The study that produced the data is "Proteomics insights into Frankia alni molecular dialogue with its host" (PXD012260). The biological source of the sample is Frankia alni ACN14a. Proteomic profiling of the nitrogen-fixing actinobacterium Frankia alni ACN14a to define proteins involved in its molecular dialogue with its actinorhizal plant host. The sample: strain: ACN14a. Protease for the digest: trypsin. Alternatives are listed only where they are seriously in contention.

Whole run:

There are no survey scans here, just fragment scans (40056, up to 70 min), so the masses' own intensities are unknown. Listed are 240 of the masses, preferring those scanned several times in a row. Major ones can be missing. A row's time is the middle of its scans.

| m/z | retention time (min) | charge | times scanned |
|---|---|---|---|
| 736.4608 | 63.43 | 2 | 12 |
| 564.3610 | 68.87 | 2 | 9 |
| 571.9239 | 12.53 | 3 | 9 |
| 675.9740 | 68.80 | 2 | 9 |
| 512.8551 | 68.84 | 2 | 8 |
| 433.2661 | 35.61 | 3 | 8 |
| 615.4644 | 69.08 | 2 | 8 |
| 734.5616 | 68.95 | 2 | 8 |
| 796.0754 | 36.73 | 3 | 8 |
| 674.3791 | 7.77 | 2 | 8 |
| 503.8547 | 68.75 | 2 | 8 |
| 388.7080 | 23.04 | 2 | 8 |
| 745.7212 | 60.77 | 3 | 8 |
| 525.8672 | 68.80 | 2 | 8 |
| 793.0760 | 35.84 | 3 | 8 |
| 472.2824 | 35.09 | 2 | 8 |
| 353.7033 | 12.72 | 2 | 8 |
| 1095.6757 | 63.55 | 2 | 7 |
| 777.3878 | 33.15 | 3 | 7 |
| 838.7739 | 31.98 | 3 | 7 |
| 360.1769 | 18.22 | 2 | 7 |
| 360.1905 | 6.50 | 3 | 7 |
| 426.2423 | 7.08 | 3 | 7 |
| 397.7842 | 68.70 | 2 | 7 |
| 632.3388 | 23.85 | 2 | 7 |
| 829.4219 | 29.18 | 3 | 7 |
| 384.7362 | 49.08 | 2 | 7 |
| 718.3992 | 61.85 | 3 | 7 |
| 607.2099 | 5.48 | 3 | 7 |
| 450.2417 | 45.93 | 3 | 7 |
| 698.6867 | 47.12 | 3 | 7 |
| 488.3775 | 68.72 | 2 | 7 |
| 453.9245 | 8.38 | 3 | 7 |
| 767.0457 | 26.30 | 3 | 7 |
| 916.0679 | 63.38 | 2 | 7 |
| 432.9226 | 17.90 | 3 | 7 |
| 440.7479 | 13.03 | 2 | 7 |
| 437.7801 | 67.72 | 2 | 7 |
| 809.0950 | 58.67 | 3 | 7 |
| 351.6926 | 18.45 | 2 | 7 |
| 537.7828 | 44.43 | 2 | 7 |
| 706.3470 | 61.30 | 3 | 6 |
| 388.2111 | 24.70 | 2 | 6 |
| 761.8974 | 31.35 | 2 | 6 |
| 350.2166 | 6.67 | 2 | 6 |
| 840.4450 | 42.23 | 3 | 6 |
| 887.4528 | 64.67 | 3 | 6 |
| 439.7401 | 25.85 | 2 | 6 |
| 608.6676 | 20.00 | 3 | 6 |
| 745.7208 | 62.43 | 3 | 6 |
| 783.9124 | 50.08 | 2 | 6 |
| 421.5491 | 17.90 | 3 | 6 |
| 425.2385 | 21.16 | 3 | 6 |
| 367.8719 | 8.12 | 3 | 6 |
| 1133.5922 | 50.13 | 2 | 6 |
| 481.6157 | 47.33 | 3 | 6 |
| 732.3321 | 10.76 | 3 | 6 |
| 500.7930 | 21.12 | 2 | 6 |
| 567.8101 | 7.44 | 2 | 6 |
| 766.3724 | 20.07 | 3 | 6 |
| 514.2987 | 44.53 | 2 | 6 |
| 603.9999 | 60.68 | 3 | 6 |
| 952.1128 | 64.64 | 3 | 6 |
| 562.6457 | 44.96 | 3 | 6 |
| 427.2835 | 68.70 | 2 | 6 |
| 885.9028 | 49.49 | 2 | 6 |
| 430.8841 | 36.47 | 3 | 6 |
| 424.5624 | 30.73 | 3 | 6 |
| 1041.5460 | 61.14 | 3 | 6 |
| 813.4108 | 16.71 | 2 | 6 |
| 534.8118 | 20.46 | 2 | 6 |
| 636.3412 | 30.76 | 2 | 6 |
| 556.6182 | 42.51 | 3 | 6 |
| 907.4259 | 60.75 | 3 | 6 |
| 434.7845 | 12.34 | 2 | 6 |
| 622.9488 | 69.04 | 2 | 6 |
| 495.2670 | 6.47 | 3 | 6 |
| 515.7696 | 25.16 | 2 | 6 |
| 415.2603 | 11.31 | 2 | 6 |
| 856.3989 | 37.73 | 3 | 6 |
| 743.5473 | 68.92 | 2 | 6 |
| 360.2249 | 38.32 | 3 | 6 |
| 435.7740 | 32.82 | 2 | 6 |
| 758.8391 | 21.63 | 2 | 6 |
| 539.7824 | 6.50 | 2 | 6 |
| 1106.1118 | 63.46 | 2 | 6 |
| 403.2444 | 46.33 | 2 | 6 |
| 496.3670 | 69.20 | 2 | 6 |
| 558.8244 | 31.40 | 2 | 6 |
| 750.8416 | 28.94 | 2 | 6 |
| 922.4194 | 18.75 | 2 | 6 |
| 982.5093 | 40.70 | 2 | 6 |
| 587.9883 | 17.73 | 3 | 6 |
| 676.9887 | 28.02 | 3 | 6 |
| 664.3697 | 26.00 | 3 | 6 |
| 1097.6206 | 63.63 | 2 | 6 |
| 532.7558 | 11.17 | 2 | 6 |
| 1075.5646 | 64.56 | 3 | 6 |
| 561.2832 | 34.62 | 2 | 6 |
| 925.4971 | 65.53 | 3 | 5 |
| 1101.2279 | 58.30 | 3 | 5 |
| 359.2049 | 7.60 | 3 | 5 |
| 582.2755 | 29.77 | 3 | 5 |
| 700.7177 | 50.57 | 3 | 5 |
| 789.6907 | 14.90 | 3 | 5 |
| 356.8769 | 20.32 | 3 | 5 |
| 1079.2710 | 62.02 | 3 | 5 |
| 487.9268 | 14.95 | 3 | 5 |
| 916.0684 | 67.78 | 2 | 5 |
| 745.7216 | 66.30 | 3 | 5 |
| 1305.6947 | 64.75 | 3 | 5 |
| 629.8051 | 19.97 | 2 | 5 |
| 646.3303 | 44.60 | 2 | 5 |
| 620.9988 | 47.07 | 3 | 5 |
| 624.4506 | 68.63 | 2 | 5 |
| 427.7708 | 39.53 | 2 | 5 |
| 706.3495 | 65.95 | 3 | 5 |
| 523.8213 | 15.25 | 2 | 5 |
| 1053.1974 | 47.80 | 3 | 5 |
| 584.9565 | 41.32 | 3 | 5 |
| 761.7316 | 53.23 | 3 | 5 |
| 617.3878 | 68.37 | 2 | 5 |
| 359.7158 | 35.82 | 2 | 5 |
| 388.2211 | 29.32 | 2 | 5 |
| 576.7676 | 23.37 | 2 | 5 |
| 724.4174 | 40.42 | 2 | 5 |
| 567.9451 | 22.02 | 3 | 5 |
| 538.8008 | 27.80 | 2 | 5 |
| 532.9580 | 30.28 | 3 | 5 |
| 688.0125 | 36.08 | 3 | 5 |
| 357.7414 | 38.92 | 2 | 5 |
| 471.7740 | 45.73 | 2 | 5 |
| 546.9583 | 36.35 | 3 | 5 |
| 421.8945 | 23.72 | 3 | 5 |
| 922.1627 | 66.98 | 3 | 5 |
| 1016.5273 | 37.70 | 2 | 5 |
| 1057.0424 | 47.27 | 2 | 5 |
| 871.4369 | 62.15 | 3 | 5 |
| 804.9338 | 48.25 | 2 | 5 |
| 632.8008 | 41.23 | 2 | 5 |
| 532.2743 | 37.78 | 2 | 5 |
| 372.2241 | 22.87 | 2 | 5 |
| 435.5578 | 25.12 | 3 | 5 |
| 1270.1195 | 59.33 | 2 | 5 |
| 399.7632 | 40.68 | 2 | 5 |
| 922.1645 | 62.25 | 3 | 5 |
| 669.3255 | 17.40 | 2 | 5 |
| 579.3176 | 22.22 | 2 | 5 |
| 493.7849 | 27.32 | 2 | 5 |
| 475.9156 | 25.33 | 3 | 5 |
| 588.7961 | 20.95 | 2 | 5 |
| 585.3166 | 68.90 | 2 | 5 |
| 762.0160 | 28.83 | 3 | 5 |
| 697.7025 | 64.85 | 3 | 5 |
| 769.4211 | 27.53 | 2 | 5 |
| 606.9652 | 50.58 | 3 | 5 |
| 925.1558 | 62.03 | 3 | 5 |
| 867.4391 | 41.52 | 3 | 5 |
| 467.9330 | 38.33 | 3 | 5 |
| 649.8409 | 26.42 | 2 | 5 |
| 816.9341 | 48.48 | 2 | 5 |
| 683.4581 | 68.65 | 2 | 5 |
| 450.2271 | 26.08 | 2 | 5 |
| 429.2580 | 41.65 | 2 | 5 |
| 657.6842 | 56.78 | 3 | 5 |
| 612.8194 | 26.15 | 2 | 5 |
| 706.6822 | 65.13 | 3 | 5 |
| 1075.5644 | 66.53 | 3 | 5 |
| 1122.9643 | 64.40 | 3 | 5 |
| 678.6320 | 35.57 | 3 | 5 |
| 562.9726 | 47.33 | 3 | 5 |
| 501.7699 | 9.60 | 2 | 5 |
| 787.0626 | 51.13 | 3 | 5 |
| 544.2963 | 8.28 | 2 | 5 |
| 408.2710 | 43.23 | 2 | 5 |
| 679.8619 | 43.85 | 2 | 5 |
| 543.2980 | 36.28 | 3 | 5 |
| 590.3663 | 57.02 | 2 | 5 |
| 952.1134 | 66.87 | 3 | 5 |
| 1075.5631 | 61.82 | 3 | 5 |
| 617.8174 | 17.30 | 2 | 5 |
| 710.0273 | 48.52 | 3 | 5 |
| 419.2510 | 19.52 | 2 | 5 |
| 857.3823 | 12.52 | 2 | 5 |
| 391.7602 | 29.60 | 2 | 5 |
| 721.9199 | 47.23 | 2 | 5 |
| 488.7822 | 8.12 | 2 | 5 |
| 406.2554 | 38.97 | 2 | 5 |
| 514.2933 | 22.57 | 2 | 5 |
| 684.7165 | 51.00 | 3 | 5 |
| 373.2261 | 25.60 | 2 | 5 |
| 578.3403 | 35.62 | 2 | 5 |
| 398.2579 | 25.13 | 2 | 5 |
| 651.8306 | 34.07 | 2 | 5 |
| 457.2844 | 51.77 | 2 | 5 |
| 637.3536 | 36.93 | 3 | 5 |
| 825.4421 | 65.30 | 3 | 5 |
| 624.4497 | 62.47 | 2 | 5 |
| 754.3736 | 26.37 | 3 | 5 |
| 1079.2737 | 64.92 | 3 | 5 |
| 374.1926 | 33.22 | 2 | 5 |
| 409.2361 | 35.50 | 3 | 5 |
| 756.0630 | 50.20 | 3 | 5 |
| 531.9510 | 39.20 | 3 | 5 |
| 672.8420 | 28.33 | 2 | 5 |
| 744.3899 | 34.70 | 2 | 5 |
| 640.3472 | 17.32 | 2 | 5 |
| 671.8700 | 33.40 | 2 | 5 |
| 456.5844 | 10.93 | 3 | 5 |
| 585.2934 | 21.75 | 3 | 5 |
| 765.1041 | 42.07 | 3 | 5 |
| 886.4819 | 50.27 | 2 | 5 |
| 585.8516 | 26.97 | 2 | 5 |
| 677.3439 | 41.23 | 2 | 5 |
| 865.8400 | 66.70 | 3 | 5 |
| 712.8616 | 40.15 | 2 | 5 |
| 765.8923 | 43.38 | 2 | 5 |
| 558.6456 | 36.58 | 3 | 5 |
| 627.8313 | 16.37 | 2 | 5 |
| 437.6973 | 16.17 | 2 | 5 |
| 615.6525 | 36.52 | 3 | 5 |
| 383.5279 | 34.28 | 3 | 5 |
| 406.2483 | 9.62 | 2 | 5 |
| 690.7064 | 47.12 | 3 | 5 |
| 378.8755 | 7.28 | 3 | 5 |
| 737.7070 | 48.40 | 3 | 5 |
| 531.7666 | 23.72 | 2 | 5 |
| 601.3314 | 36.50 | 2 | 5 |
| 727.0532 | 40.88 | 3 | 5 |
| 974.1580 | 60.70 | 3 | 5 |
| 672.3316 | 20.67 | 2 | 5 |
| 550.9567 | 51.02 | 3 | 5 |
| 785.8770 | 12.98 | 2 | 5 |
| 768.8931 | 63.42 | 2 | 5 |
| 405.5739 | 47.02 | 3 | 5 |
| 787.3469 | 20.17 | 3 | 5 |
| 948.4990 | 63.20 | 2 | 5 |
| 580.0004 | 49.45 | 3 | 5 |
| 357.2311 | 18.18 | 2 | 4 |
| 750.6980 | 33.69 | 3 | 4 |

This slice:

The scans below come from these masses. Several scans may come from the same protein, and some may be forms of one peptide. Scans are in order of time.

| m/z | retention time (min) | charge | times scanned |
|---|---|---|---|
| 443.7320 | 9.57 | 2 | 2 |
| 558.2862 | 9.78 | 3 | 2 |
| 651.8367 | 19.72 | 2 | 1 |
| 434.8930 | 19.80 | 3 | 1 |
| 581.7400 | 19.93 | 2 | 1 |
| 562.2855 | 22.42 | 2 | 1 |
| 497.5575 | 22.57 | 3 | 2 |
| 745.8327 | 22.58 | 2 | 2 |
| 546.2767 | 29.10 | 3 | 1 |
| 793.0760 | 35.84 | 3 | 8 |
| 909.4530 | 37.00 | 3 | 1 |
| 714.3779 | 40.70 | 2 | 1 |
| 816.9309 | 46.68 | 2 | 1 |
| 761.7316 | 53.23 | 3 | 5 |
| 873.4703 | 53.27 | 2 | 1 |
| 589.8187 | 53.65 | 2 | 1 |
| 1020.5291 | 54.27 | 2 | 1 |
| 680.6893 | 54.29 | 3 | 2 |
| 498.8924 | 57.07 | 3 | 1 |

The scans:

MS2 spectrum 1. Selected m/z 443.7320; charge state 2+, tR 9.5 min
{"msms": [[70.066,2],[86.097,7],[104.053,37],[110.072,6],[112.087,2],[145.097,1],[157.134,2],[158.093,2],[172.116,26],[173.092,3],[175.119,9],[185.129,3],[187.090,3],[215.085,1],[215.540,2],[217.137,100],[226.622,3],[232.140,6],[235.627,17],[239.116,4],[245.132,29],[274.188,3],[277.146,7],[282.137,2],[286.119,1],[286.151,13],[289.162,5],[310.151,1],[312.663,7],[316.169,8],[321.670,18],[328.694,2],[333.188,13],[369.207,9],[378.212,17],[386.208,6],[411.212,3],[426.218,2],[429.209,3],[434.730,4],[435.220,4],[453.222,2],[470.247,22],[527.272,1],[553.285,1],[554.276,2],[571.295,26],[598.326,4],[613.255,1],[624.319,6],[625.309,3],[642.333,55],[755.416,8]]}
Potential peptides:
#1 MLATHTGR	99%
Protein: ATP-dependent Clp protease proteolytic subunit (clpP, Q0RPH2)
Assignments: 217.137 [a2]; 642.333 [y6]; 104.053 [Imm-M]; 245.132 [b2]; 571.295 [y5]; 470.247 [y4]; 321.670 [y6^2+]; 235.627 [y4^2+]; 378.212 [y7^2+]; 333.188 [y3]; 286.151 [y5^2+]; 369.207 [y7-H2O^2+]; 175.119 [y1]; 755.416 [y7]; 316.169 [b3]; 312.663 [y6-H2O^2+]; 277.146 [y5-H2O^2+]; 86.097 [Imm-L/I]; 624.319 [y6-H2O]; 110.072 [Imm-H]; 232.140 [y2]; 435.220 [parent-NH3^2+]; 239.116 [TH internal]; 434.730 [parent-H2O^2+]; 226.622 [y4-H2O^2+]; 173.092 [AT internal]; 625.309 [y6-NH3]; 185.129 [LA internal]; 157.134 [LA-CO internal]; 554.276 [b5]; 158.093 [y1-NH3]; 453.222 [y4-NH3]; 112.087 [Imm-R-NH3]; 145.097 [AT-CO internal]; 553.285 [y5-H2O]; 310.151 [ATH internal]

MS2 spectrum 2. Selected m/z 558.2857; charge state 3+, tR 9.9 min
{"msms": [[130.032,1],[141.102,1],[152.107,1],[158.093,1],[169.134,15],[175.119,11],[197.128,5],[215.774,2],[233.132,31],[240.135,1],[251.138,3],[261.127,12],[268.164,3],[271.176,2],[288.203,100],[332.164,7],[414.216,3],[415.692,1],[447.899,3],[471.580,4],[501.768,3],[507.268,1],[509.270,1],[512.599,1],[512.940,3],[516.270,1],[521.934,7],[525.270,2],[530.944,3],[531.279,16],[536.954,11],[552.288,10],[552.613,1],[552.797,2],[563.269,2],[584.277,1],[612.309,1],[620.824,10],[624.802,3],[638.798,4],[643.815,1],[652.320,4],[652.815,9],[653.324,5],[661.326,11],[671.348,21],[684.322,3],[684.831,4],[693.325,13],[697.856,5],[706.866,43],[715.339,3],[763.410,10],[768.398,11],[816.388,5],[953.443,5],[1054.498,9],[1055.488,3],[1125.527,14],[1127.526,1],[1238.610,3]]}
Potential peptides:
#1 M[+15.9949]LATHTGRKEEDIR	99%
Protein: ATP-dependent Clp protease proteolytic subunit (clpP, Q0RPH2)
Assignments: 288.203 [y2]; 706.866 [y12^2+]; 233.132 [a2]; 671.348 [y11^2+]; 693.325 [b12^2+]; 261.127 [b2]; 175.119 [y1]; 536.954 [parent-CH4SO^3+]; 552.288 [y9^2+]; 620.824 [y10^2+]; 763.410 [y13^2+]; 332.164 [b3]; 697.856 [y12-H2O^2+]; 197.128 [b2-CH4SO]; 471.580 [y12^3+]; 268.164 [b3-CH4SO]; 684.322 [b12-H2O^2+]; 501.768 [y8^2+]; 447.899 [y11^3+]; 271.176 [y2-NH3]; 552.613 [parent-NH3^3+]; 612.309 [y10-NH3^2+]; 158.093 [y1-NH3]; 509.270 [y13^3+]

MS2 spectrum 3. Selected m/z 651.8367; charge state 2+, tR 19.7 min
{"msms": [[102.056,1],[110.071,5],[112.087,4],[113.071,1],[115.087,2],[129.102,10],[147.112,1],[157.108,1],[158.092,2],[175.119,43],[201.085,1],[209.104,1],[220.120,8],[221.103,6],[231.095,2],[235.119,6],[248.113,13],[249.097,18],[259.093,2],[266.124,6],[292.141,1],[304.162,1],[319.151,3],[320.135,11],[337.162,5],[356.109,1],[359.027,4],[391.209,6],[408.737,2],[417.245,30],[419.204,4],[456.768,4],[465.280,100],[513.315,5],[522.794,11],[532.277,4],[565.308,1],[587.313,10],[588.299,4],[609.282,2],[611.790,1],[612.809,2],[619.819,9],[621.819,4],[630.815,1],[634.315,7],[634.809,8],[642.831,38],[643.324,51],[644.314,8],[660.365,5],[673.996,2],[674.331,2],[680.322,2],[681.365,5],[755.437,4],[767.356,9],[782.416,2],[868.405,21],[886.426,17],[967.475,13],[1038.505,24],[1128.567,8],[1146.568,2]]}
Potential peptides:
#1 EEDIRKDIER	99%
Protein: ATP-dependent Clp protease proteolytic subunit (clpP, Q0RPH2)
Assignments: 465.280 [y7^2+]; 643.324 [parent-NH3^2+]; 175.119 [y1]; 642.831 [parent-H2O^2+]; 417.245 [y3]; 886.426 [b7]; 522.794 [y8^2+]; 587.313 [y9^2+]; 513.315 [DIRK internal]; 660.365 [y5]; 456.768 [y7-NH3^2+]; 532.277 [y4]; 112.087 [Imm-R-NH3]; 231.095 [a2]; 408.737 [y6^2+]; 158.092 [y1-NH3]; 259.093 [b2]; 157.108 [y1-H2O]; 102.056 [a1]; 356.109 [b3-H2O]; 304.162 [y2]
Looks chimeric with: QHAVTSAAMMTR (2+, m/z 652.32): 266.124 [b2]; 337.162 [b3]; 609.282 [y5]; 680.322 [y6]; 767.356 [y7]; 868.405 [y8]; 967.475 [y9]; 1038.505 [y10]

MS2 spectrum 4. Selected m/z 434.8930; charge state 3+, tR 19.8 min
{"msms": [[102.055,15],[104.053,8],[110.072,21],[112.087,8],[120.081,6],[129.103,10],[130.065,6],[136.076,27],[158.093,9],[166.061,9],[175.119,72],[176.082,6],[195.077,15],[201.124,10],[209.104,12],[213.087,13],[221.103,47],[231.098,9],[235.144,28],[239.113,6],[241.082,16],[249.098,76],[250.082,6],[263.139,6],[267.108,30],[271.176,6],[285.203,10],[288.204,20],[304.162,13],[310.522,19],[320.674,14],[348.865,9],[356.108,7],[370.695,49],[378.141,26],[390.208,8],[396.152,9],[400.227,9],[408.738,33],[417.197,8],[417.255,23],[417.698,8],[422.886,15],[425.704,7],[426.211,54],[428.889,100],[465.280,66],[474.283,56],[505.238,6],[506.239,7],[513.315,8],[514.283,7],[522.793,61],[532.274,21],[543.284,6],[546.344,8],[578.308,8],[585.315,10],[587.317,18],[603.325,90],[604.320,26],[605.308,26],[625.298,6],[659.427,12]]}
The same neutral mass as scan 3, at another charge and at about the same time. The peaks in common include that scan's y1, y2, y4, y6^2+, y7^2+, y8^2+ and y9^2+.
Potential peptides:
#1 EEDIRKDIER	99%
Protein: ATP-dependent Clp protease proteolytic subunit (clpP, Q0RPH2)
Assignments: 428.889 [parent-H2O^3+]; 175.119 [y1]; 465.280 [y7^2+]; 522.793 [y8^2+]; 408.738 [y6^2+]; 532.274 [y4]; 310.522 [y7^3+]; 587.317 [y9^2+]; 241.082 [b2-H2O]; 102.055 [a1]; 304.162 [y2]; 348.865 [y8^3+]; 158.093 [y1-NH3]; 231.098 [a2]; 578.308 [y9-H2O^2+]; 513.315 [DIRK internal]; 112.087 [Imm-R-NH3]; 514.283 [y8-NH3^2+]; 356.108 [b3-H2O]; 625.298 [b5-H2O]

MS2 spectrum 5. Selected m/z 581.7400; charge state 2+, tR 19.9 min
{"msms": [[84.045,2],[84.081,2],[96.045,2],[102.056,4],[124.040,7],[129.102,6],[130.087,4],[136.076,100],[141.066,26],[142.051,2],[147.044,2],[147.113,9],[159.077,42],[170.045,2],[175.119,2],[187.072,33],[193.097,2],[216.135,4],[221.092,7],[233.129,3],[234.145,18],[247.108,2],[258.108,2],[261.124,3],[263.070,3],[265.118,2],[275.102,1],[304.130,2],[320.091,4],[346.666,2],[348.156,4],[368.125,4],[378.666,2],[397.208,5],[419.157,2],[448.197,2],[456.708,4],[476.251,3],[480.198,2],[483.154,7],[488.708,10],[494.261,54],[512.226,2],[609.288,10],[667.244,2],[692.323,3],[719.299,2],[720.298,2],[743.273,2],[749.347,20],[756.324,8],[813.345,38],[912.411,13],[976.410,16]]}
Potential peptides:
#1 GEYGM[+15.9949]DPYSK	99%
Protein: ATP-dependent Clp protease proteolytic subunit (clpP, Q0RPH2)
Assignments: 136.076 [Imm-Y]; 494.261 [y4]; 159.077 [a2]; 813.345 [y7]; 187.072 [b2]; 749.347 [y7-CH4SO]; 234.145 [y2]; 976.410 [y8]; 912.411 [y8-CH4SO]; 488.708 [y8^2+]; 609.288 [y5]; 147.113 [y1]; 756.324 [y6]; 483.154 [YGM[+15.9949]D internal]; 221.092 [YG internal]; 129.102 [y1-H2O]; 397.208 [y3]; 320.091 [GM[+15.9949]D internal]; 456.708 [y8-CH4SO^2+]; 102.056 [Imm-E]; 348.156 [PYS internal]; 368.125 [YGM[+15.9949] internal]; 216.135 [y2-H2O]; 130.087 [y1-NH3]; 233.129 [PY-CO internal]; 692.323 [y6-CH4SO]; 263.070 [M[+15.9949]D internal]; 261.124 [PY internal]; 476.251 [y4-H2O]; 193.097 [YG-CO internal]; 84.081 [Imm-K-NH3]; 84.045 [Imm-E-H2O]; 378.666 [y6^2+]; 346.666 [y6-CH4SO^2+]; 480.198 [y8-NH3^2+]

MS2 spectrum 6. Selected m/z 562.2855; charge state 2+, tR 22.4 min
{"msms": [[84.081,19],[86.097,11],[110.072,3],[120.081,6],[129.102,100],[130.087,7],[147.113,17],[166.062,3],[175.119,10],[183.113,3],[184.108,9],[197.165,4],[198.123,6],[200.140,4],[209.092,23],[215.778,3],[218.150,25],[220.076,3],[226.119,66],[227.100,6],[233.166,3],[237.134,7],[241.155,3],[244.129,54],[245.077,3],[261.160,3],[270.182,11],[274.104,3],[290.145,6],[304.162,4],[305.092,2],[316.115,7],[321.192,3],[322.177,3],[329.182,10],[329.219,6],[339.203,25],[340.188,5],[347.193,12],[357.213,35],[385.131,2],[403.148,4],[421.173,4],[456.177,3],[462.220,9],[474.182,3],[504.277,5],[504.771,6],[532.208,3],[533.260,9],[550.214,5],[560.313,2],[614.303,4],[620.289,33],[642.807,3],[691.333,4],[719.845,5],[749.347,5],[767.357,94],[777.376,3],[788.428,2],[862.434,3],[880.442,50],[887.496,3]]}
Potential peptides:
#1 DKIFSADEAK	99%
Protein: ATP-dependent Clp protease proteolytic subunit (clpP, Q0RPH2)
Assignments: 129.102 [y1-H2O]; 767.357 [y7]; 226.119 [b2-H2O]; 244.129 [b2]; 880.442 [y8]; 357.213 [b3]; 620.289 [y6]; 218.150 [y2]; 339.203 [b3-H2O]; 84.081 [Imm-K-NH3]; 147.113 [y1]; 347.193 [y3]; 86.097 [Imm-L/I]; 329.182 [y3-H2O]; 533.260 [y5]; 462.220 [y4]; 130.087 [y1-NH3]; 316.115 [ADE internal]; 227.100 [b2-NH3]; 120.081 [Imm-F]; 329.219 [a3]; 504.771 [y9^2+]; 749.347 [y7-H2O]; 340.188 [b3-NH3]; 504.277 [b4]; 200.140 [y2-H2O]; 421.173 [FSAD internal]; 403.148 [SADE internal]; 245.077 [DE internal]; 261.160 [IF internal]; 274.104 [SAD internal]; 862.434 [y8-H2O]; 233.166 [IF-CO internal]; 777.376 [b7]

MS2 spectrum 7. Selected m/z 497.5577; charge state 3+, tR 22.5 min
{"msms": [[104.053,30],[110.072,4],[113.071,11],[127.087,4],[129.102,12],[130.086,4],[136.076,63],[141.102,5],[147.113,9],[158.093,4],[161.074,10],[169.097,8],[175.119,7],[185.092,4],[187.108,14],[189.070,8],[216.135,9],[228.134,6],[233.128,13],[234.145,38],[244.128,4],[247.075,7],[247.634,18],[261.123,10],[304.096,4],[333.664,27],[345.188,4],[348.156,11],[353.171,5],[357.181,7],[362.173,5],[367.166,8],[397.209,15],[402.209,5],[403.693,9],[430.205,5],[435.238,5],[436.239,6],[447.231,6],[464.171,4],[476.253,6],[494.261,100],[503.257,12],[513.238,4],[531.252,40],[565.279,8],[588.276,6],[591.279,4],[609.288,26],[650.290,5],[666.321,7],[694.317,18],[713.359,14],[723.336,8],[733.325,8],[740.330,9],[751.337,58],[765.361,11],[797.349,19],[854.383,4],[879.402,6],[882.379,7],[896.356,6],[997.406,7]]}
Against scan 5, the neutral mass is about 328.19 Da heavier. Shared peaks include scan 5's y1, y2, y3, y4 and y5.
Potential peptides:
#1 TSRGEYGMDPYSK	99%
Protein: ATP-dependent Clp protease proteolytic subunit (clpP, Q0RPH2)
Assignments: 494.261 [y4]; 136.076 [Imm-Y]; 751.337 [b7]; 531.252 [b5]; 234.145 [y2]; 104.053 [Imm-M]; 609.288 [y5]; 797.349 [y7]; 694.317 [b6]; 247.634 [y4^2+]; 397.209 [y3]; 233.128 [PY-CO internal]; 129.102 [y1-H2O]; 503.257 [a5]; 348.156 [PYS internal]; 261.123 [PY internal]; 161.074 [GM-CO internal]; 740.330 [y6]; 147.113 [y1]; 216.135 [y2-H2O]; 367.166 [b7-H2O^2+]; 189.070 [GM internal]; 733.325 [b7-H2O]; 882.379 [b8]; 997.406 [b9]; 666.321 [a6]; 247.075 [MD internal]; 476.253 [y4-H2O]; 430.205 [SRGE internal]; 402.209 [b4]; 130.086 [y1-NH3]; 345.188 [b3]; 591.279 [y5-H2O]; 854.383 [a8]; 513.238 [b5-H2O]; 304.096 [GMD internal]

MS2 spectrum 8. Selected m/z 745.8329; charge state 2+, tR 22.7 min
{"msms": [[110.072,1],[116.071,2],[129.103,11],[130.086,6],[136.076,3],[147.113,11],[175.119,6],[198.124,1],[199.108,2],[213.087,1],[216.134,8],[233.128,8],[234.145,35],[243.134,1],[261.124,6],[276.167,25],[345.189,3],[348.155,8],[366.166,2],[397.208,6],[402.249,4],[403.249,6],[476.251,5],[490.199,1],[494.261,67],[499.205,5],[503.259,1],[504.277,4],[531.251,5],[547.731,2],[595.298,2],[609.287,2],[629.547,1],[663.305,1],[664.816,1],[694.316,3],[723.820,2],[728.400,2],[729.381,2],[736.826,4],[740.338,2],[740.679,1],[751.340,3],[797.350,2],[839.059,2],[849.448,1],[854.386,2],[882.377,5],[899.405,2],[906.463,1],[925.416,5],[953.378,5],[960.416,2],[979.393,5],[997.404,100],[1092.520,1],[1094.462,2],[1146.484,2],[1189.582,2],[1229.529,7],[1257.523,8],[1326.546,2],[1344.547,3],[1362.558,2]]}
The same neutral mass as scan 7, at another charge and at about the same time. Recurring here: scan 7's b9, y1, y2, y3, y4, y5, y6 and y7.
Potential peptides:
#1 TSRGEYGMDPYSK	99%
Protein: ATP-dependent Clp protease proteolytic subunit (clpP, Q0RPH2)
Assignments: 997.404 [b9]; 494.261 [y4]; 234.145 [y2]; 129.103 [y1-H2O]; 147.113 [y1]; 216.134 [y2-H2O]; 348.155 [PYS internal]; 1257.523 [b11]; 233.128 [PY-CO internal]; 1229.529 [a11]; 397.208 [y3]; 130.086 [y1-NH3]; 261.124 [PY internal]; 882.377 [b8]; 476.251 [y4-H2O]; 499.205 [b9^2+]; 531.251 [b5]; 979.393 [b9-H2O]; 736.826 [parent-H2O^2+]; 345.189 [b3]; 1344.547 [b12]; 136.076 [Imm-Y]; 751.340 [b7]; 694.316 [b6]; 960.416 [y8]; 1326.546 [b12-H2O]; 1094.462 [b10]; 854.386 [a8]; 609.287 [y5]; 797.350 [y7]; 1146.484 [y10]; 740.338 [y6]; 547.731 [b10^2+]; 503.259 [a5]; 213.087 [DP internal]; 490.199 [b9-H2O^2+]

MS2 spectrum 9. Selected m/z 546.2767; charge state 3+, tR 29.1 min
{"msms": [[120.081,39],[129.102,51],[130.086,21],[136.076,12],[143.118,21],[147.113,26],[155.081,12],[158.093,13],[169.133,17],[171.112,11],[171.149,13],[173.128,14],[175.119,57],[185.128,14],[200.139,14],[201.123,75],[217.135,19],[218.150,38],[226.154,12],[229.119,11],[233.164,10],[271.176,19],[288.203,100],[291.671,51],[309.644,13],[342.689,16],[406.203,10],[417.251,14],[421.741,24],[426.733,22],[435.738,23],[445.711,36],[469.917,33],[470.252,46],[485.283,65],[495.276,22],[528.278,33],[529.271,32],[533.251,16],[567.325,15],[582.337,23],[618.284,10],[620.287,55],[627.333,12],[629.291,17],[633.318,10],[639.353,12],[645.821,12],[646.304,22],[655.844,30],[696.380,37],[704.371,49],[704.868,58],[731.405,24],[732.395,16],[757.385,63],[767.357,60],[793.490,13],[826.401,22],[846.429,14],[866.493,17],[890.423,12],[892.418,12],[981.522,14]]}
Against scan 6, the neutral mass is about 513.25 Da heavier. The peaks in common include that scan's y1, y2, y6 and y7. Shifted by that mass: that scan's b2 to 757.385 (b6 here).
Potential peptides:
#1 DIERDKIFSADEAK	99%
Protein: ATP-dependent Clp protease proteolytic subunit (clpP, Q0RPH2)
Assignments: 201.123 [a2]; 757.385 [b6]; 767.357 [y7]; 620.287 [y6]; 129.102 [y1-H2O]; 120.081 [Imm-F]; 218.150 [y2]; 529.271 [ERDK internal]; 147.113 [y1]; 435.738 [b7^2+]; 426.733 [b7-H2O^2+]; 130.086 [y1-NH3]; 629.291 [b5]; 200.139 [y2-H2O]; 645.821 [b11^2+]; 229.119 [b2]
Looks chimeric with: GGLPGGSKDGLGGPPGGRV (3+, m/z 545.63): 485.283 [y5]; 582.337 [y6]; 696.380 [y8]; 826.401 [b10]

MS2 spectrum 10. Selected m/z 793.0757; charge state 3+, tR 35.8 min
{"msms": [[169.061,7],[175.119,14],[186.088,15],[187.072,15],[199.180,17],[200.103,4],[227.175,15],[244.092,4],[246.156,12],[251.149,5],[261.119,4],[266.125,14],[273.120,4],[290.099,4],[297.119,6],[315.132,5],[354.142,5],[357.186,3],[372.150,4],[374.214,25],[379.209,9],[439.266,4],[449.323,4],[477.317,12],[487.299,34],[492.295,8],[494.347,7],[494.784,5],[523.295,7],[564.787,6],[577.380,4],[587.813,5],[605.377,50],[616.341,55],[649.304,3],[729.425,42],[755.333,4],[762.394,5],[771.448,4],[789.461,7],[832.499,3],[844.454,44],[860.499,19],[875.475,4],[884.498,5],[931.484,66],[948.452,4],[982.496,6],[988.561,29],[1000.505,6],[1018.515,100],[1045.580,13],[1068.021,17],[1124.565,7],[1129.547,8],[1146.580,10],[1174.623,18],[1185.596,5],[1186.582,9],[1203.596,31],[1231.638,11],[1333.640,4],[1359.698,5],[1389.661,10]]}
Potential peptides:
#1 ILIHQPSAQGEGQSSDIEIQAR	65%
#2 ILIHQPSAQGEGQSSDLEIQAR	35%
The sequence fits with Ile and with Leu.
Protein: ATP-dependent Clp protease proteolytic subunit (clpP, Q0RPH2)
Assignments for the leading candidate: 1018.515 [y9]; 931.484 [y8]; 616.341 [y5]; 605.377 [b5]; 844.454 [y7]; 729.425 [y6]; 487.299 [y4]; 1203.596 [y11]; 988.561 [b9]; 374.214 [y3]; 860.499 [b8]; 1174.623 [b11]; 199.180 [a2]; 227.175 [b2]; 186.088 [QG internal]; 187.072 [GE internal]; 266.125 [HQ internal]; 175.119 [y1]; 1045.580 [b10]; 246.156 [y2]; 477.317 [b4]; 1231.638 [b12]; 1146.580 [y10]; 1389.661 [y13]; 379.209 [IHQ internal]; 492.295 [LIHQ internal]; 1129.547 [y10-NH3]; 789.461 [b7]; 523.295 [b10^2+]; 169.061 [GE-H2O internal]; 1000.505 [y9-H2O]; 564.787 [y10-H2O^2+]; 297.119 [QGE-H2O internal]; 1359.698 [b13]; 494.784 [b9^2+]; 251.149 [IH internal]; 315.132 [QGE internal]; 1185.596 [y11-H2O]; 587.813 [b11^2+]; 244.092 [GEG internal]; 449.323 [a4]; 273.120 [GQS internal]; 372.150 [QGEG internal]; 771.448 [b7-H2O]; 200.103 [AQ internal]; 577.380 [a5]; 290.099 [SSD internal]; 357.186 [y3-NH3]; 832.499 [a8]

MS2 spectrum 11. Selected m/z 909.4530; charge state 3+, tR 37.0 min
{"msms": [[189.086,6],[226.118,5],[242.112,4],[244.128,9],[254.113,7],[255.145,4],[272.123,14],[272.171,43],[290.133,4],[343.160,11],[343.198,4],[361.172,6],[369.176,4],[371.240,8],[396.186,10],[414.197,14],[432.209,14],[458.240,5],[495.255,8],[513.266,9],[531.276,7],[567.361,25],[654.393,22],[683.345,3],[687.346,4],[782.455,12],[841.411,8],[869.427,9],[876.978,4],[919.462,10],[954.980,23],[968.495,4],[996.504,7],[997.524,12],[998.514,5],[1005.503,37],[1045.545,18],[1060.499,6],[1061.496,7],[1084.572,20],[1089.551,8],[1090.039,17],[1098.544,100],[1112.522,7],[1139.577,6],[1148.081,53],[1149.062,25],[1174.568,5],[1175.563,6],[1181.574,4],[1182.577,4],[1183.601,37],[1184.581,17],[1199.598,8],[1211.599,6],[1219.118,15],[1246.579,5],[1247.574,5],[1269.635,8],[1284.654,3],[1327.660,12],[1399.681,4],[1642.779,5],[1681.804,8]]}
Potential peptides:
#1 TSTAAVWTARPAADQDSSQQSPVVPR	99%
Protein: Glutamate racemase (murI, Q0RQL3)
Assignments: 1098.544 [y20^2+]; 1148.081 [y21^2+]; 272.171 [y2]; 1005.503 [y19^2+]; 1183.601 [y22^2+]; 567.361 [y5]; 954.980 [y18^2+]; 654.393 [y6]; 1084.572 [y10]; 1045.545 [b10]; 1090.039 [y20-NH3^2+]; 1219.118 [y23^2+]; 414.197 [b5-H2O]; 432.209 [b5]; 272.123 [b3-H2O]; 1327.660 [y12]; 782.455 [y7]; 343.160 [b4-H2O]; 919.462 [y17^2+]; 513.266 [b6-H2O]; 244.128 [TAA internal]; 1269.635 [y24^2+]; 371.240 [y3]; 1089.551 [y20-H2O^2+]; 1681.804 [y16]; 841.411 [y16^2+]; 1199.598 [y11]; 531.276 [b6]; 996.504 [y19-H2O^2+]; 361.172 [b4]; 189.086 [b2]; 1139.577 [y21-NH3^2+]; 226.118 [TAA-H2O internal]; 1642.779 [b16]; 458.240 [AVWT internal]; 255.145 [y2-NH3]; 1182.577 [y11-NH3]; 1399.681 [b14]; 290.133 [b3]; 343.198 [TAAV internal]; 1284.654 [b13]

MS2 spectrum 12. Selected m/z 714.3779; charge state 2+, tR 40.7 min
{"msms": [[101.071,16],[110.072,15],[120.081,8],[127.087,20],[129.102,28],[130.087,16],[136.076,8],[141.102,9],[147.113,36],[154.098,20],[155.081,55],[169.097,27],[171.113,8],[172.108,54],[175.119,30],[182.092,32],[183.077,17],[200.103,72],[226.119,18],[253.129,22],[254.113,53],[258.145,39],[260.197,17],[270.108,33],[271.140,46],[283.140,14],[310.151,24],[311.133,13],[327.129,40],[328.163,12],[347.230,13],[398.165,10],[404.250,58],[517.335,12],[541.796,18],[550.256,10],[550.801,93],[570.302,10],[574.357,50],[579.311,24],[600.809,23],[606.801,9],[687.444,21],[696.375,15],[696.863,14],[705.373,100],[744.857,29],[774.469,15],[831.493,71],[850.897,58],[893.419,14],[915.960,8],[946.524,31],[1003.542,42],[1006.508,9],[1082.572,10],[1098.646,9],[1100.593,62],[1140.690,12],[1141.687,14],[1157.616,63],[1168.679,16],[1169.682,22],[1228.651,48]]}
Potential peptides:
#1 QAAGPGDGSLGIGSLK	99%
Protein: Ferritin (FRAAL4504, Q0RH87)
Assignments: 705.373 [parent-H2O^2+]; 550.801 [y12^2+]; 200.103 [b2]; 831.493 [y9]; 1157.616 [y13]; 1100.593 [y12]; 404.250 [y4]; 155.081 [GP internal]; 172.108 [a2]; 254.113 [b3-NH3]; 574.357 [y6]; 1228.651 [y14]; 271.140 [b3]; 1003.542 [y11]; 327.129 [GPGD internal]; 258.145 [GSL internal]; 147.113 [y1]; 270.108 [PGD internal]; 182.092 [b2-H2O]; 946.524 [y10]; 129.102 [y1-H2O]; 310.151 [b4-H2O]; 579.311 [y13^2+]; 253.129 [b3-H2O]; 687.444 [y7]; 127.087 [GP-CO internal]; 541.796 [y12-H2O^2+]; 226.119 [AGP internal]; 183.077 [b2-NH3]; 260.197 [y2]; 130.087 [y1-NH3]; 101.071 [a1]; 774.469 [y8]; 283.140 [AGPG internal]; 893.419 [b11-H2O]; 311.133 [b4-NH3]; 347.230 [y3]; 517.335 [y5]; 328.163 [b4]; 570.302 [y13-H2O^2+]; 171.113 [LG internal]

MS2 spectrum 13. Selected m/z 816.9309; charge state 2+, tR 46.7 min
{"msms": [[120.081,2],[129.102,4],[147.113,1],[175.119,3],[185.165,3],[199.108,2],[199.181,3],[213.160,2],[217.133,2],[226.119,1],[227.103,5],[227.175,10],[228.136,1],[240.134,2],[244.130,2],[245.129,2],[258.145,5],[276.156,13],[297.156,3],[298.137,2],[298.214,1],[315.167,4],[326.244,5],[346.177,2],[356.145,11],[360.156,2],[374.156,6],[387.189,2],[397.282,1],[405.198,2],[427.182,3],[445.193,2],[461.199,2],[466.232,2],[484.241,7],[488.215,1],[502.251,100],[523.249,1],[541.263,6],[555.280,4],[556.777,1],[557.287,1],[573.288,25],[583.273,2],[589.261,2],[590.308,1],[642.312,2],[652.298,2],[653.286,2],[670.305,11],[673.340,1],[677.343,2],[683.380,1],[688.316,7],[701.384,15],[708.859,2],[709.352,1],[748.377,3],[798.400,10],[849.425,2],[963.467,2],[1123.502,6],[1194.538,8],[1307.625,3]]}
Potential peptides:
#1 LLVIAC[+57.0215]NTASAAC[+57.0215]LR	99%
Protein: Glutamate racemase (murI, Q0RQL3)
Assignments: 227.175 [b2]; 1194.538 [y11]; 1123.502 [y10]; 326.244 [b3]; 1307.625 [y12]; 175.119 [y1]; 199.181 [a2]; 748.377 [y7]; 185.165 [LV-CO internal]; 963.467 [y9]; 849.425 [y8]; 213.160 [LV internal]; 677.343 [y6]; 589.261 [y11-NH3^2+]; 397.282 [LVIA internal]; 590.308 [y5]

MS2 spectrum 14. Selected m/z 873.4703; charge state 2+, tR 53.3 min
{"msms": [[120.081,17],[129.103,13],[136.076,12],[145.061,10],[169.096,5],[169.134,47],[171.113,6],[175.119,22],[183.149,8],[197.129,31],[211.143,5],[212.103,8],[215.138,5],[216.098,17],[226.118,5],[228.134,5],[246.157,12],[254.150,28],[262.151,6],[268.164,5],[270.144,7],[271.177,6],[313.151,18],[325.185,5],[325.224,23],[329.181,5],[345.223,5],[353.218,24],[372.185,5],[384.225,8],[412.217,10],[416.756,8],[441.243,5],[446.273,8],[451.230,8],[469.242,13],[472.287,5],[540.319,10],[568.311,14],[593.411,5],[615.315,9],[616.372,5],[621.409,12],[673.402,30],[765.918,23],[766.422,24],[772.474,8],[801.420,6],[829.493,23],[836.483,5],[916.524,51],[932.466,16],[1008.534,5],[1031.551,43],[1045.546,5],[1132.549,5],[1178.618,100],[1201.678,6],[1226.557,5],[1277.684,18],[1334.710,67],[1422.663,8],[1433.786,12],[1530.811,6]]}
Potential peptides:
#1 SGAPVGVFDSGVGGLTVAR	90%
Protein: Glutamate racemase (murI, Q0RQL3)
Assignments: 1178.618 [y12]; 1334.710 [y14]; 916.524 [y10]; 169.134 [PV-CO internal]; 1031.551 [y11]; 197.129 [PV internal]; 673.402 [y7]; 254.150 [PVG internal]; 353.218 [PVGV internal]; 766.422 [y16^2+ iso1]; 765.918 [y16^2+]; 829.493 [y9]; 175.119 [y1]; 313.151 [b4]; 1277.684 [y13]; 216.098 [b3]; 120.081 [Imm-F]; 568.311 [b7]; 469.242 [b6]; 246.157 [y2]; 1433.786 [y15]; 145.061 [b2]; 412.217 [b5]; 540.319 [a7]; 615.315 [PVGVFD internal]; 451.230 [b6-H2O]; 384.225 [a5]; 772.474 [y8]; 446.273 [y4]; 171.113 [GL internal]; 329.181 [GGLT internal]; 228.134 [GGL internal]; 441.243 [a6]; 215.138 [LT internal]; 169.096 [AP internal]; 268.164 [APV internal]; 345.223 [y3]; 325.185 [GAPV internal]; 226.118 [GAP internal]

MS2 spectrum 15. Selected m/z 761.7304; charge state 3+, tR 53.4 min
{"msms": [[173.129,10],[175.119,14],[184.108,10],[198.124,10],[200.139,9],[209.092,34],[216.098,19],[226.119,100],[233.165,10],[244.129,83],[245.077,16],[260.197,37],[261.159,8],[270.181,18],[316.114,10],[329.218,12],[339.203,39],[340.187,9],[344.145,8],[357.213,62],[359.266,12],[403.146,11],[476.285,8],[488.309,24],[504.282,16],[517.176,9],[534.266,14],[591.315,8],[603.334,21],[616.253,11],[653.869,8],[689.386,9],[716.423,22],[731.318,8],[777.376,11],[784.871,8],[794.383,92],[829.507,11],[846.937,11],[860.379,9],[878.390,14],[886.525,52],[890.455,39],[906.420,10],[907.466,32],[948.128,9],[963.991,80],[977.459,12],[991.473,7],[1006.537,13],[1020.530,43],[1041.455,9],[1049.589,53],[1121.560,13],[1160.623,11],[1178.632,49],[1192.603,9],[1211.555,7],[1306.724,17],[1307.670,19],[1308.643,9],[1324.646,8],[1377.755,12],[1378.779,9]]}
Relative to scan 6, the neutral mass is about 1159.61 Da heavier. Recurring here: scan 6's b2, b3, b4 and b7. Moved by the same mass: scan 6's y1 to 1306.724 (y11 here), y2 to 1377.755 (y12 here).
Potential peptides:
#1 DKIFSADEAKEYGLIDEVIK	99%
Protein: ATP-dependent Clp protease proteolytic subunit (clpP, Q0RPH2)
Assignments: 226.119 [b2-H2O]; 244.129 [b2]; 963.991 [y17^2+]; 357.213 [b3]; 1049.589 [y9]; 886.525 [y8]; 1178.632 [y10]; 1020.530 [y18^2+]; 339.203 [b3-H2O]; 890.455 [y16^2+]; 260.197 [y2]; 488.309 [y4]; 716.423 [y6]; 603.334 [y5]; 1306.724 [y11]; 504.282 [b4]; 245.077 [DE internal]; 977.459 [b9]; 1377.755 [y12]; 329.218 [a3]; 359.266 [y3]; 846.937 [y15^2+]; 403.146 [SADE internal]; 777.376 [b7]; 829.507 [y7]; 1160.623 [y10-H2O]; 316.114 [ADE internal]; 233.165 [IF-CO internal]; 906.420 [b8]; 200.139 [AK internal]; 689.386 [y12^2+]; 340.187 [b3-NH3]; 344.145 [DEV internal]; 653.869 [y11^2+]; 476.285 [a4]; 591.315 [b5]; 261.159 [IF internal]

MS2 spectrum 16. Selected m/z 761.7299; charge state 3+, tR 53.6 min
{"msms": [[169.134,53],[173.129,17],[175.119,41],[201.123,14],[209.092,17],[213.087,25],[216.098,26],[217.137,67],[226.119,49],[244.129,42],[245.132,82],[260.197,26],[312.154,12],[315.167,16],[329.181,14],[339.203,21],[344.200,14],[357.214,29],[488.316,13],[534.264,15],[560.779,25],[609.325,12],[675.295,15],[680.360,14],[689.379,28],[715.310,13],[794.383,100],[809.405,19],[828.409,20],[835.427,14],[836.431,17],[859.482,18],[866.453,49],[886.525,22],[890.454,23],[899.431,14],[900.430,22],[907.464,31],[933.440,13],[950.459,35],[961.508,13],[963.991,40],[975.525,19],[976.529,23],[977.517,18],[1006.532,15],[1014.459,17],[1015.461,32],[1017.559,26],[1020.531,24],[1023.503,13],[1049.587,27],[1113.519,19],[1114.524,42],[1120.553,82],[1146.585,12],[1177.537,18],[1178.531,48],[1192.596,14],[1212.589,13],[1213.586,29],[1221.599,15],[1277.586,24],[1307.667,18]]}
Same precursor as scan 15 and at about the same time. Recurring here: that scan's b3, y2, y8, y9, y12^2+, y16^2+, y17^2+ and y18^2+.
Potential peptides:
#1 DKIFSADEAKEYGLIDEVIK	90%
Protein: ATP-dependent Clp protease proteolytic subunit (clpP, Q0RPH2)
Assignments: 226.119 [b2-H2O]; 244.129 [b2]; 963.991 [y17^2+]; 357.214 [b3]; 689.379 [y12^2+]; 1049.587 [y9]; 260.197 [y2]; 1020.531 [y18^2+]; 890.454 [y16^2+]; 886.525 [y8]; 339.203 [b3-H2O]; 329.181 [EAK internal]

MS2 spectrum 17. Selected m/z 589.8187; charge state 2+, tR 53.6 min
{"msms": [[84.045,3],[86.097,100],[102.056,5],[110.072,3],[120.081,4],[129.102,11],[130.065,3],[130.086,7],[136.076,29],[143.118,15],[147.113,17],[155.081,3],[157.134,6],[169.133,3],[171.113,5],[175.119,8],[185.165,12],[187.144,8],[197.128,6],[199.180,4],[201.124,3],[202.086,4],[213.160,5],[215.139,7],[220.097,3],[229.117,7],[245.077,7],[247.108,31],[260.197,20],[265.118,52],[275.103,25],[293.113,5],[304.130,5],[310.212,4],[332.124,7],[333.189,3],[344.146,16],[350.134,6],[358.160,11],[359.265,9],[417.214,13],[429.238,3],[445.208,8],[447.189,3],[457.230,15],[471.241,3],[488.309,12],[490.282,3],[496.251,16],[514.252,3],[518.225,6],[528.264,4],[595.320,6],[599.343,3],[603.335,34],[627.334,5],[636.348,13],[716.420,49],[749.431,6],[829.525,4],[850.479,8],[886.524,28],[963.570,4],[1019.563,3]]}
Compared with scan 15, this peptide measures about 1104.55 Da lighter. Shared peaks include that scan's y2, y3, y4, y5, y6 and y8.
Potential peptides:
#1 EYGLIDEVIK	99%
Protein: ATP-dependent Clp protease proteolytic subunit (clpP, Q0RPH2)
Assignments: 86.097 [Imm-L/I]; 265.118 [a2]; 716.420 [y6]; 603.335 [y5]; 136.076 [Imm-Y]; 886.524 [y8]; 275.103 [b2-H2O]; 260.197 [y2]; 147.113 [y1]; 344.146 [DEV internal]; 457.230 [IDEV internal]; 143.118 [GL-CO internal]; 488.309 [y4]; 185.165 [VI-CO internal]; 358.160 [IDE internal]; 129.102 [y1-H2O]; 359.265 [y3]; 445.208 [b4-H2O]; 130.086 [y1-NH3]; 245.077 [DE internal]; 332.124 [b3-H2O]; 229.117 [ID internal]; 350.134 [b3]; 102.056 [a1]; 213.160 [VI internal]; 171.113 [GL internal]; 293.113 [b2]; 84.045 [Imm-E-H2O]; 201.124 [ID-CO internal]

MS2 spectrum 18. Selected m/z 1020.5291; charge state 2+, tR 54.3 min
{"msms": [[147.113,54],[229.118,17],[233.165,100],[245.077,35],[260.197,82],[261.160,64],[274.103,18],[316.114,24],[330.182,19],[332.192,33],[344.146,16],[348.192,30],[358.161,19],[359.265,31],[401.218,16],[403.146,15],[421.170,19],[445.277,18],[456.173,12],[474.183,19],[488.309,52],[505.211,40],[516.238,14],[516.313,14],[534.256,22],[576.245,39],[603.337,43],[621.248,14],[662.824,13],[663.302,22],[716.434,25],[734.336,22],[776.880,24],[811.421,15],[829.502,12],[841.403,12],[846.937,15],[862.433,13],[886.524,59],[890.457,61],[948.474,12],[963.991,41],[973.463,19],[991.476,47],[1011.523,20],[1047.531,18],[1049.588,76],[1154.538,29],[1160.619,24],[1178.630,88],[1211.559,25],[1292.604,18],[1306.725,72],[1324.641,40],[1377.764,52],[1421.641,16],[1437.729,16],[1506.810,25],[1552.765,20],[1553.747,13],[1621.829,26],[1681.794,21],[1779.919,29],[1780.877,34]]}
Against scan 16, the neutral mass is about 243.12 Da lighter. Shared peaks include scan 16's y2, y8, y9, y16^2+ and y17^2+.
Potential peptides:
#1 IFSADEAKEYGLIDEVIK	99%
Protein: ATP-dependent Clp protease proteolytic subunit (clpP, Q0RPH2)
Assignments: 233.165 [a2]; 1178.630 [y10]; 260.197 [y2]; 1049.588 [y9]; 1306.725 [y11]; 261.160 [b2]; 890.457 [y16^2+]; 886.524 [y8]; 147.113 [y1]; 488.309 [y4]; 1377.764 [y12]; 991.476 [b9]; 603.337 [y5]; 963.991 [y17^2+]; 1324.641 [b12]; 245.077 [DE internal]; 1780.877 [b16]; 359.265 [y3]; 348.192 [b3]; 1154.538 [b10]; 1621.829 [y14]; 1506.810 [y13]; 1211.559 [b11]; 1160.619 [y10-H2O]; 776.880 [b14^2+]; 316.114 [ADE internal]; 663.302 [b6]; 734.336 [b7]; 534.256 [b5]; 1681.794 [b15]; 1552.765 [b14]; 1011.523 [parent-H2O^2+]; 330.182 [b3-H2O]; 421.170 [FSAD internal]; 358.161 [IDE internal]; 973.463 [b9-H2O]; 274.103 [SAD internal]; 229.118 [ID internal]; 344.146 [DEV internal]; 401.218 [b4-H2O]; 1437.729 [b13]; 403.146 [SADE internal]; 846.937 [y15^2+]; 811.421 [y14^2+]; 862.433 [b8]; 662.824 [b12^2+]; 841.403 [b15^2+]; 829.502 [y7]

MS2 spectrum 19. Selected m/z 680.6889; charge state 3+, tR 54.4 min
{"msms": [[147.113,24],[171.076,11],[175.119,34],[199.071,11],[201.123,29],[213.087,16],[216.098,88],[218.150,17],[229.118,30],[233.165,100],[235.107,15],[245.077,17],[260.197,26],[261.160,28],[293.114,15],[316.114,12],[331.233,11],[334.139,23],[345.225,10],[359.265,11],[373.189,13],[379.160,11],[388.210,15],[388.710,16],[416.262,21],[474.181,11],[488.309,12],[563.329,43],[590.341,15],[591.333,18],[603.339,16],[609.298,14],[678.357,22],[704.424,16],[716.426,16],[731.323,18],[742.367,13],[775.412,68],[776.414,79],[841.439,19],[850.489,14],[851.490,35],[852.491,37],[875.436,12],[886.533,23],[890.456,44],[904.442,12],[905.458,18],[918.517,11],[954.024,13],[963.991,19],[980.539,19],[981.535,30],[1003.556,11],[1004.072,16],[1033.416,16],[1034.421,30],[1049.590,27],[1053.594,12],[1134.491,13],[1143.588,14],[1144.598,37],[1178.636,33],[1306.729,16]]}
Same neutral mass as scan 18, in a different charge state and at about the same time. Shared peaks include scan 18's y4, y5, y8, y9, y10, y11, y16^2+ and y17^2+.
Potential peptides:
#1 IFSADEAKEYGLIDEVIK	99%
Protein: ATP-dependent Clp protease proteolytic subunit (clpP, Q0RPH2)
Assignments: 233.165 [a2]; 890.456 [y16^2+]; 1178.636 [y10]; 261.160 [b2]; 1049.590 [y9]; 260.197 [y2]; 147.113 [y1]; 886.533 [y8]; 963.991 [y17^2+]; 1306.729 [y11]; 603.339 [y5]; 716.426 [y6]; 488.309 [y4]; 316.114 [ADE internal]; 359.265 [y3]
Looks chimeric with: GTTHWFDMGVEPDFAAVR (3+, m/z 679.32): 175.119 [y1]; 345.225 [y3]; 416.262 [y4]; 563.329 [y5]; 678.357 [y6]; 775.412 [y7]; 1033.416 [b9]

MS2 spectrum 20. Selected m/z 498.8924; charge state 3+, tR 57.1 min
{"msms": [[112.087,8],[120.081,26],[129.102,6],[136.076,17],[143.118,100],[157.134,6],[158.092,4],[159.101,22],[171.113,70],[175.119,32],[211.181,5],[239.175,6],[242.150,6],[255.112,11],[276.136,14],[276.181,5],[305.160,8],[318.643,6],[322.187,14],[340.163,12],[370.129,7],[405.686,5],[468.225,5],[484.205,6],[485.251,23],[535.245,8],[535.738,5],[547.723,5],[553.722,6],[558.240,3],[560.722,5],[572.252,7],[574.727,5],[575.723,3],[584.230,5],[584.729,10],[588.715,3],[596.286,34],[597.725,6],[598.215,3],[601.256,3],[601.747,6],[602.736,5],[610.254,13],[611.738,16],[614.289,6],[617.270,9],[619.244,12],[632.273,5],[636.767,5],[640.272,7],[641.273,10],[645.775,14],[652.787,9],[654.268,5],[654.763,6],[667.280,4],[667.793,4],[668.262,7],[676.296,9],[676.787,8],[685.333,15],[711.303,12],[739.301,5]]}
Potential peptides: none found

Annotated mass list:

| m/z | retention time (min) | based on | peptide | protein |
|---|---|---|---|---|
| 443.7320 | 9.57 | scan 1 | MLATHTGR | clpP |
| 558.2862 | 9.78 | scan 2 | M[+15.9949]LATHTGRKEEDIR | clpP |
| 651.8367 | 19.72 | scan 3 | EEDIRKDIER | clpP |
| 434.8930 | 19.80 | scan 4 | EEDIRKDIER | clpP |
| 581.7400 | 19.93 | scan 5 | GEYGM[+15.9949]DPYSK | clpP |
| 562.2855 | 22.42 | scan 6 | DKIFSADEAK | clpP |
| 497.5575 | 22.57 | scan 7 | TSRGEYGMDPYSK | clpP |
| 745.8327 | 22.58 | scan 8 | TSRGEYGMDPYSK | clpP |
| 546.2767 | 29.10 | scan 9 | DIERDKIFSADEAK | clpP |
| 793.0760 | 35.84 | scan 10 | ILIHQPSAQGEGQSSDIEIQAR (I or L uncertain) | clpP |
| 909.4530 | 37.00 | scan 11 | TSTAAVWTARPAADQDSSQQSPVVPR | murI |
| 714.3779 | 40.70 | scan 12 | QAAGPGDGSLGIGSLK | Ferritin (Q0RH87) |
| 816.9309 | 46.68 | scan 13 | LLVIAC[+57.0215]NTASAAC[+57.0215]LR | murI |
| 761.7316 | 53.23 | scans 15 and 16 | DKIFSADEAKEYGLIDEVIK | clpP |
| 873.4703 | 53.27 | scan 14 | SGAPVGVFDSGVGGLTVAR | murI |
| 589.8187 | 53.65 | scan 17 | EYGLIDEVIK | clpP |
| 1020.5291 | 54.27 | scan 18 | IFSADEAKEYGLIDEVIK | clpP |
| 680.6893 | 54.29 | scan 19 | IFSADEAKEYGLIDEVIK | clpP |
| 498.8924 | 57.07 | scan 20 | unassigned | - |

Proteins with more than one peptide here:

- Scans 1, 2, 3, 4, 5, 6, 7, 8, 9, 10, 15, 16, 17, 18 and 19: 11 peptides of ATP-dependent Clp protease proteolytic subunit (clpP, Q0RPH2). These scans cover residues 35-47, 144-165 and 177-215 of its 226 residues.
- Scans 11, 13 and 14: 3 peptides of Glutamate racemase (murI, Q0RQL3). These scans cover residues 2-20, 68-82 and 281-306 of its 306 residues.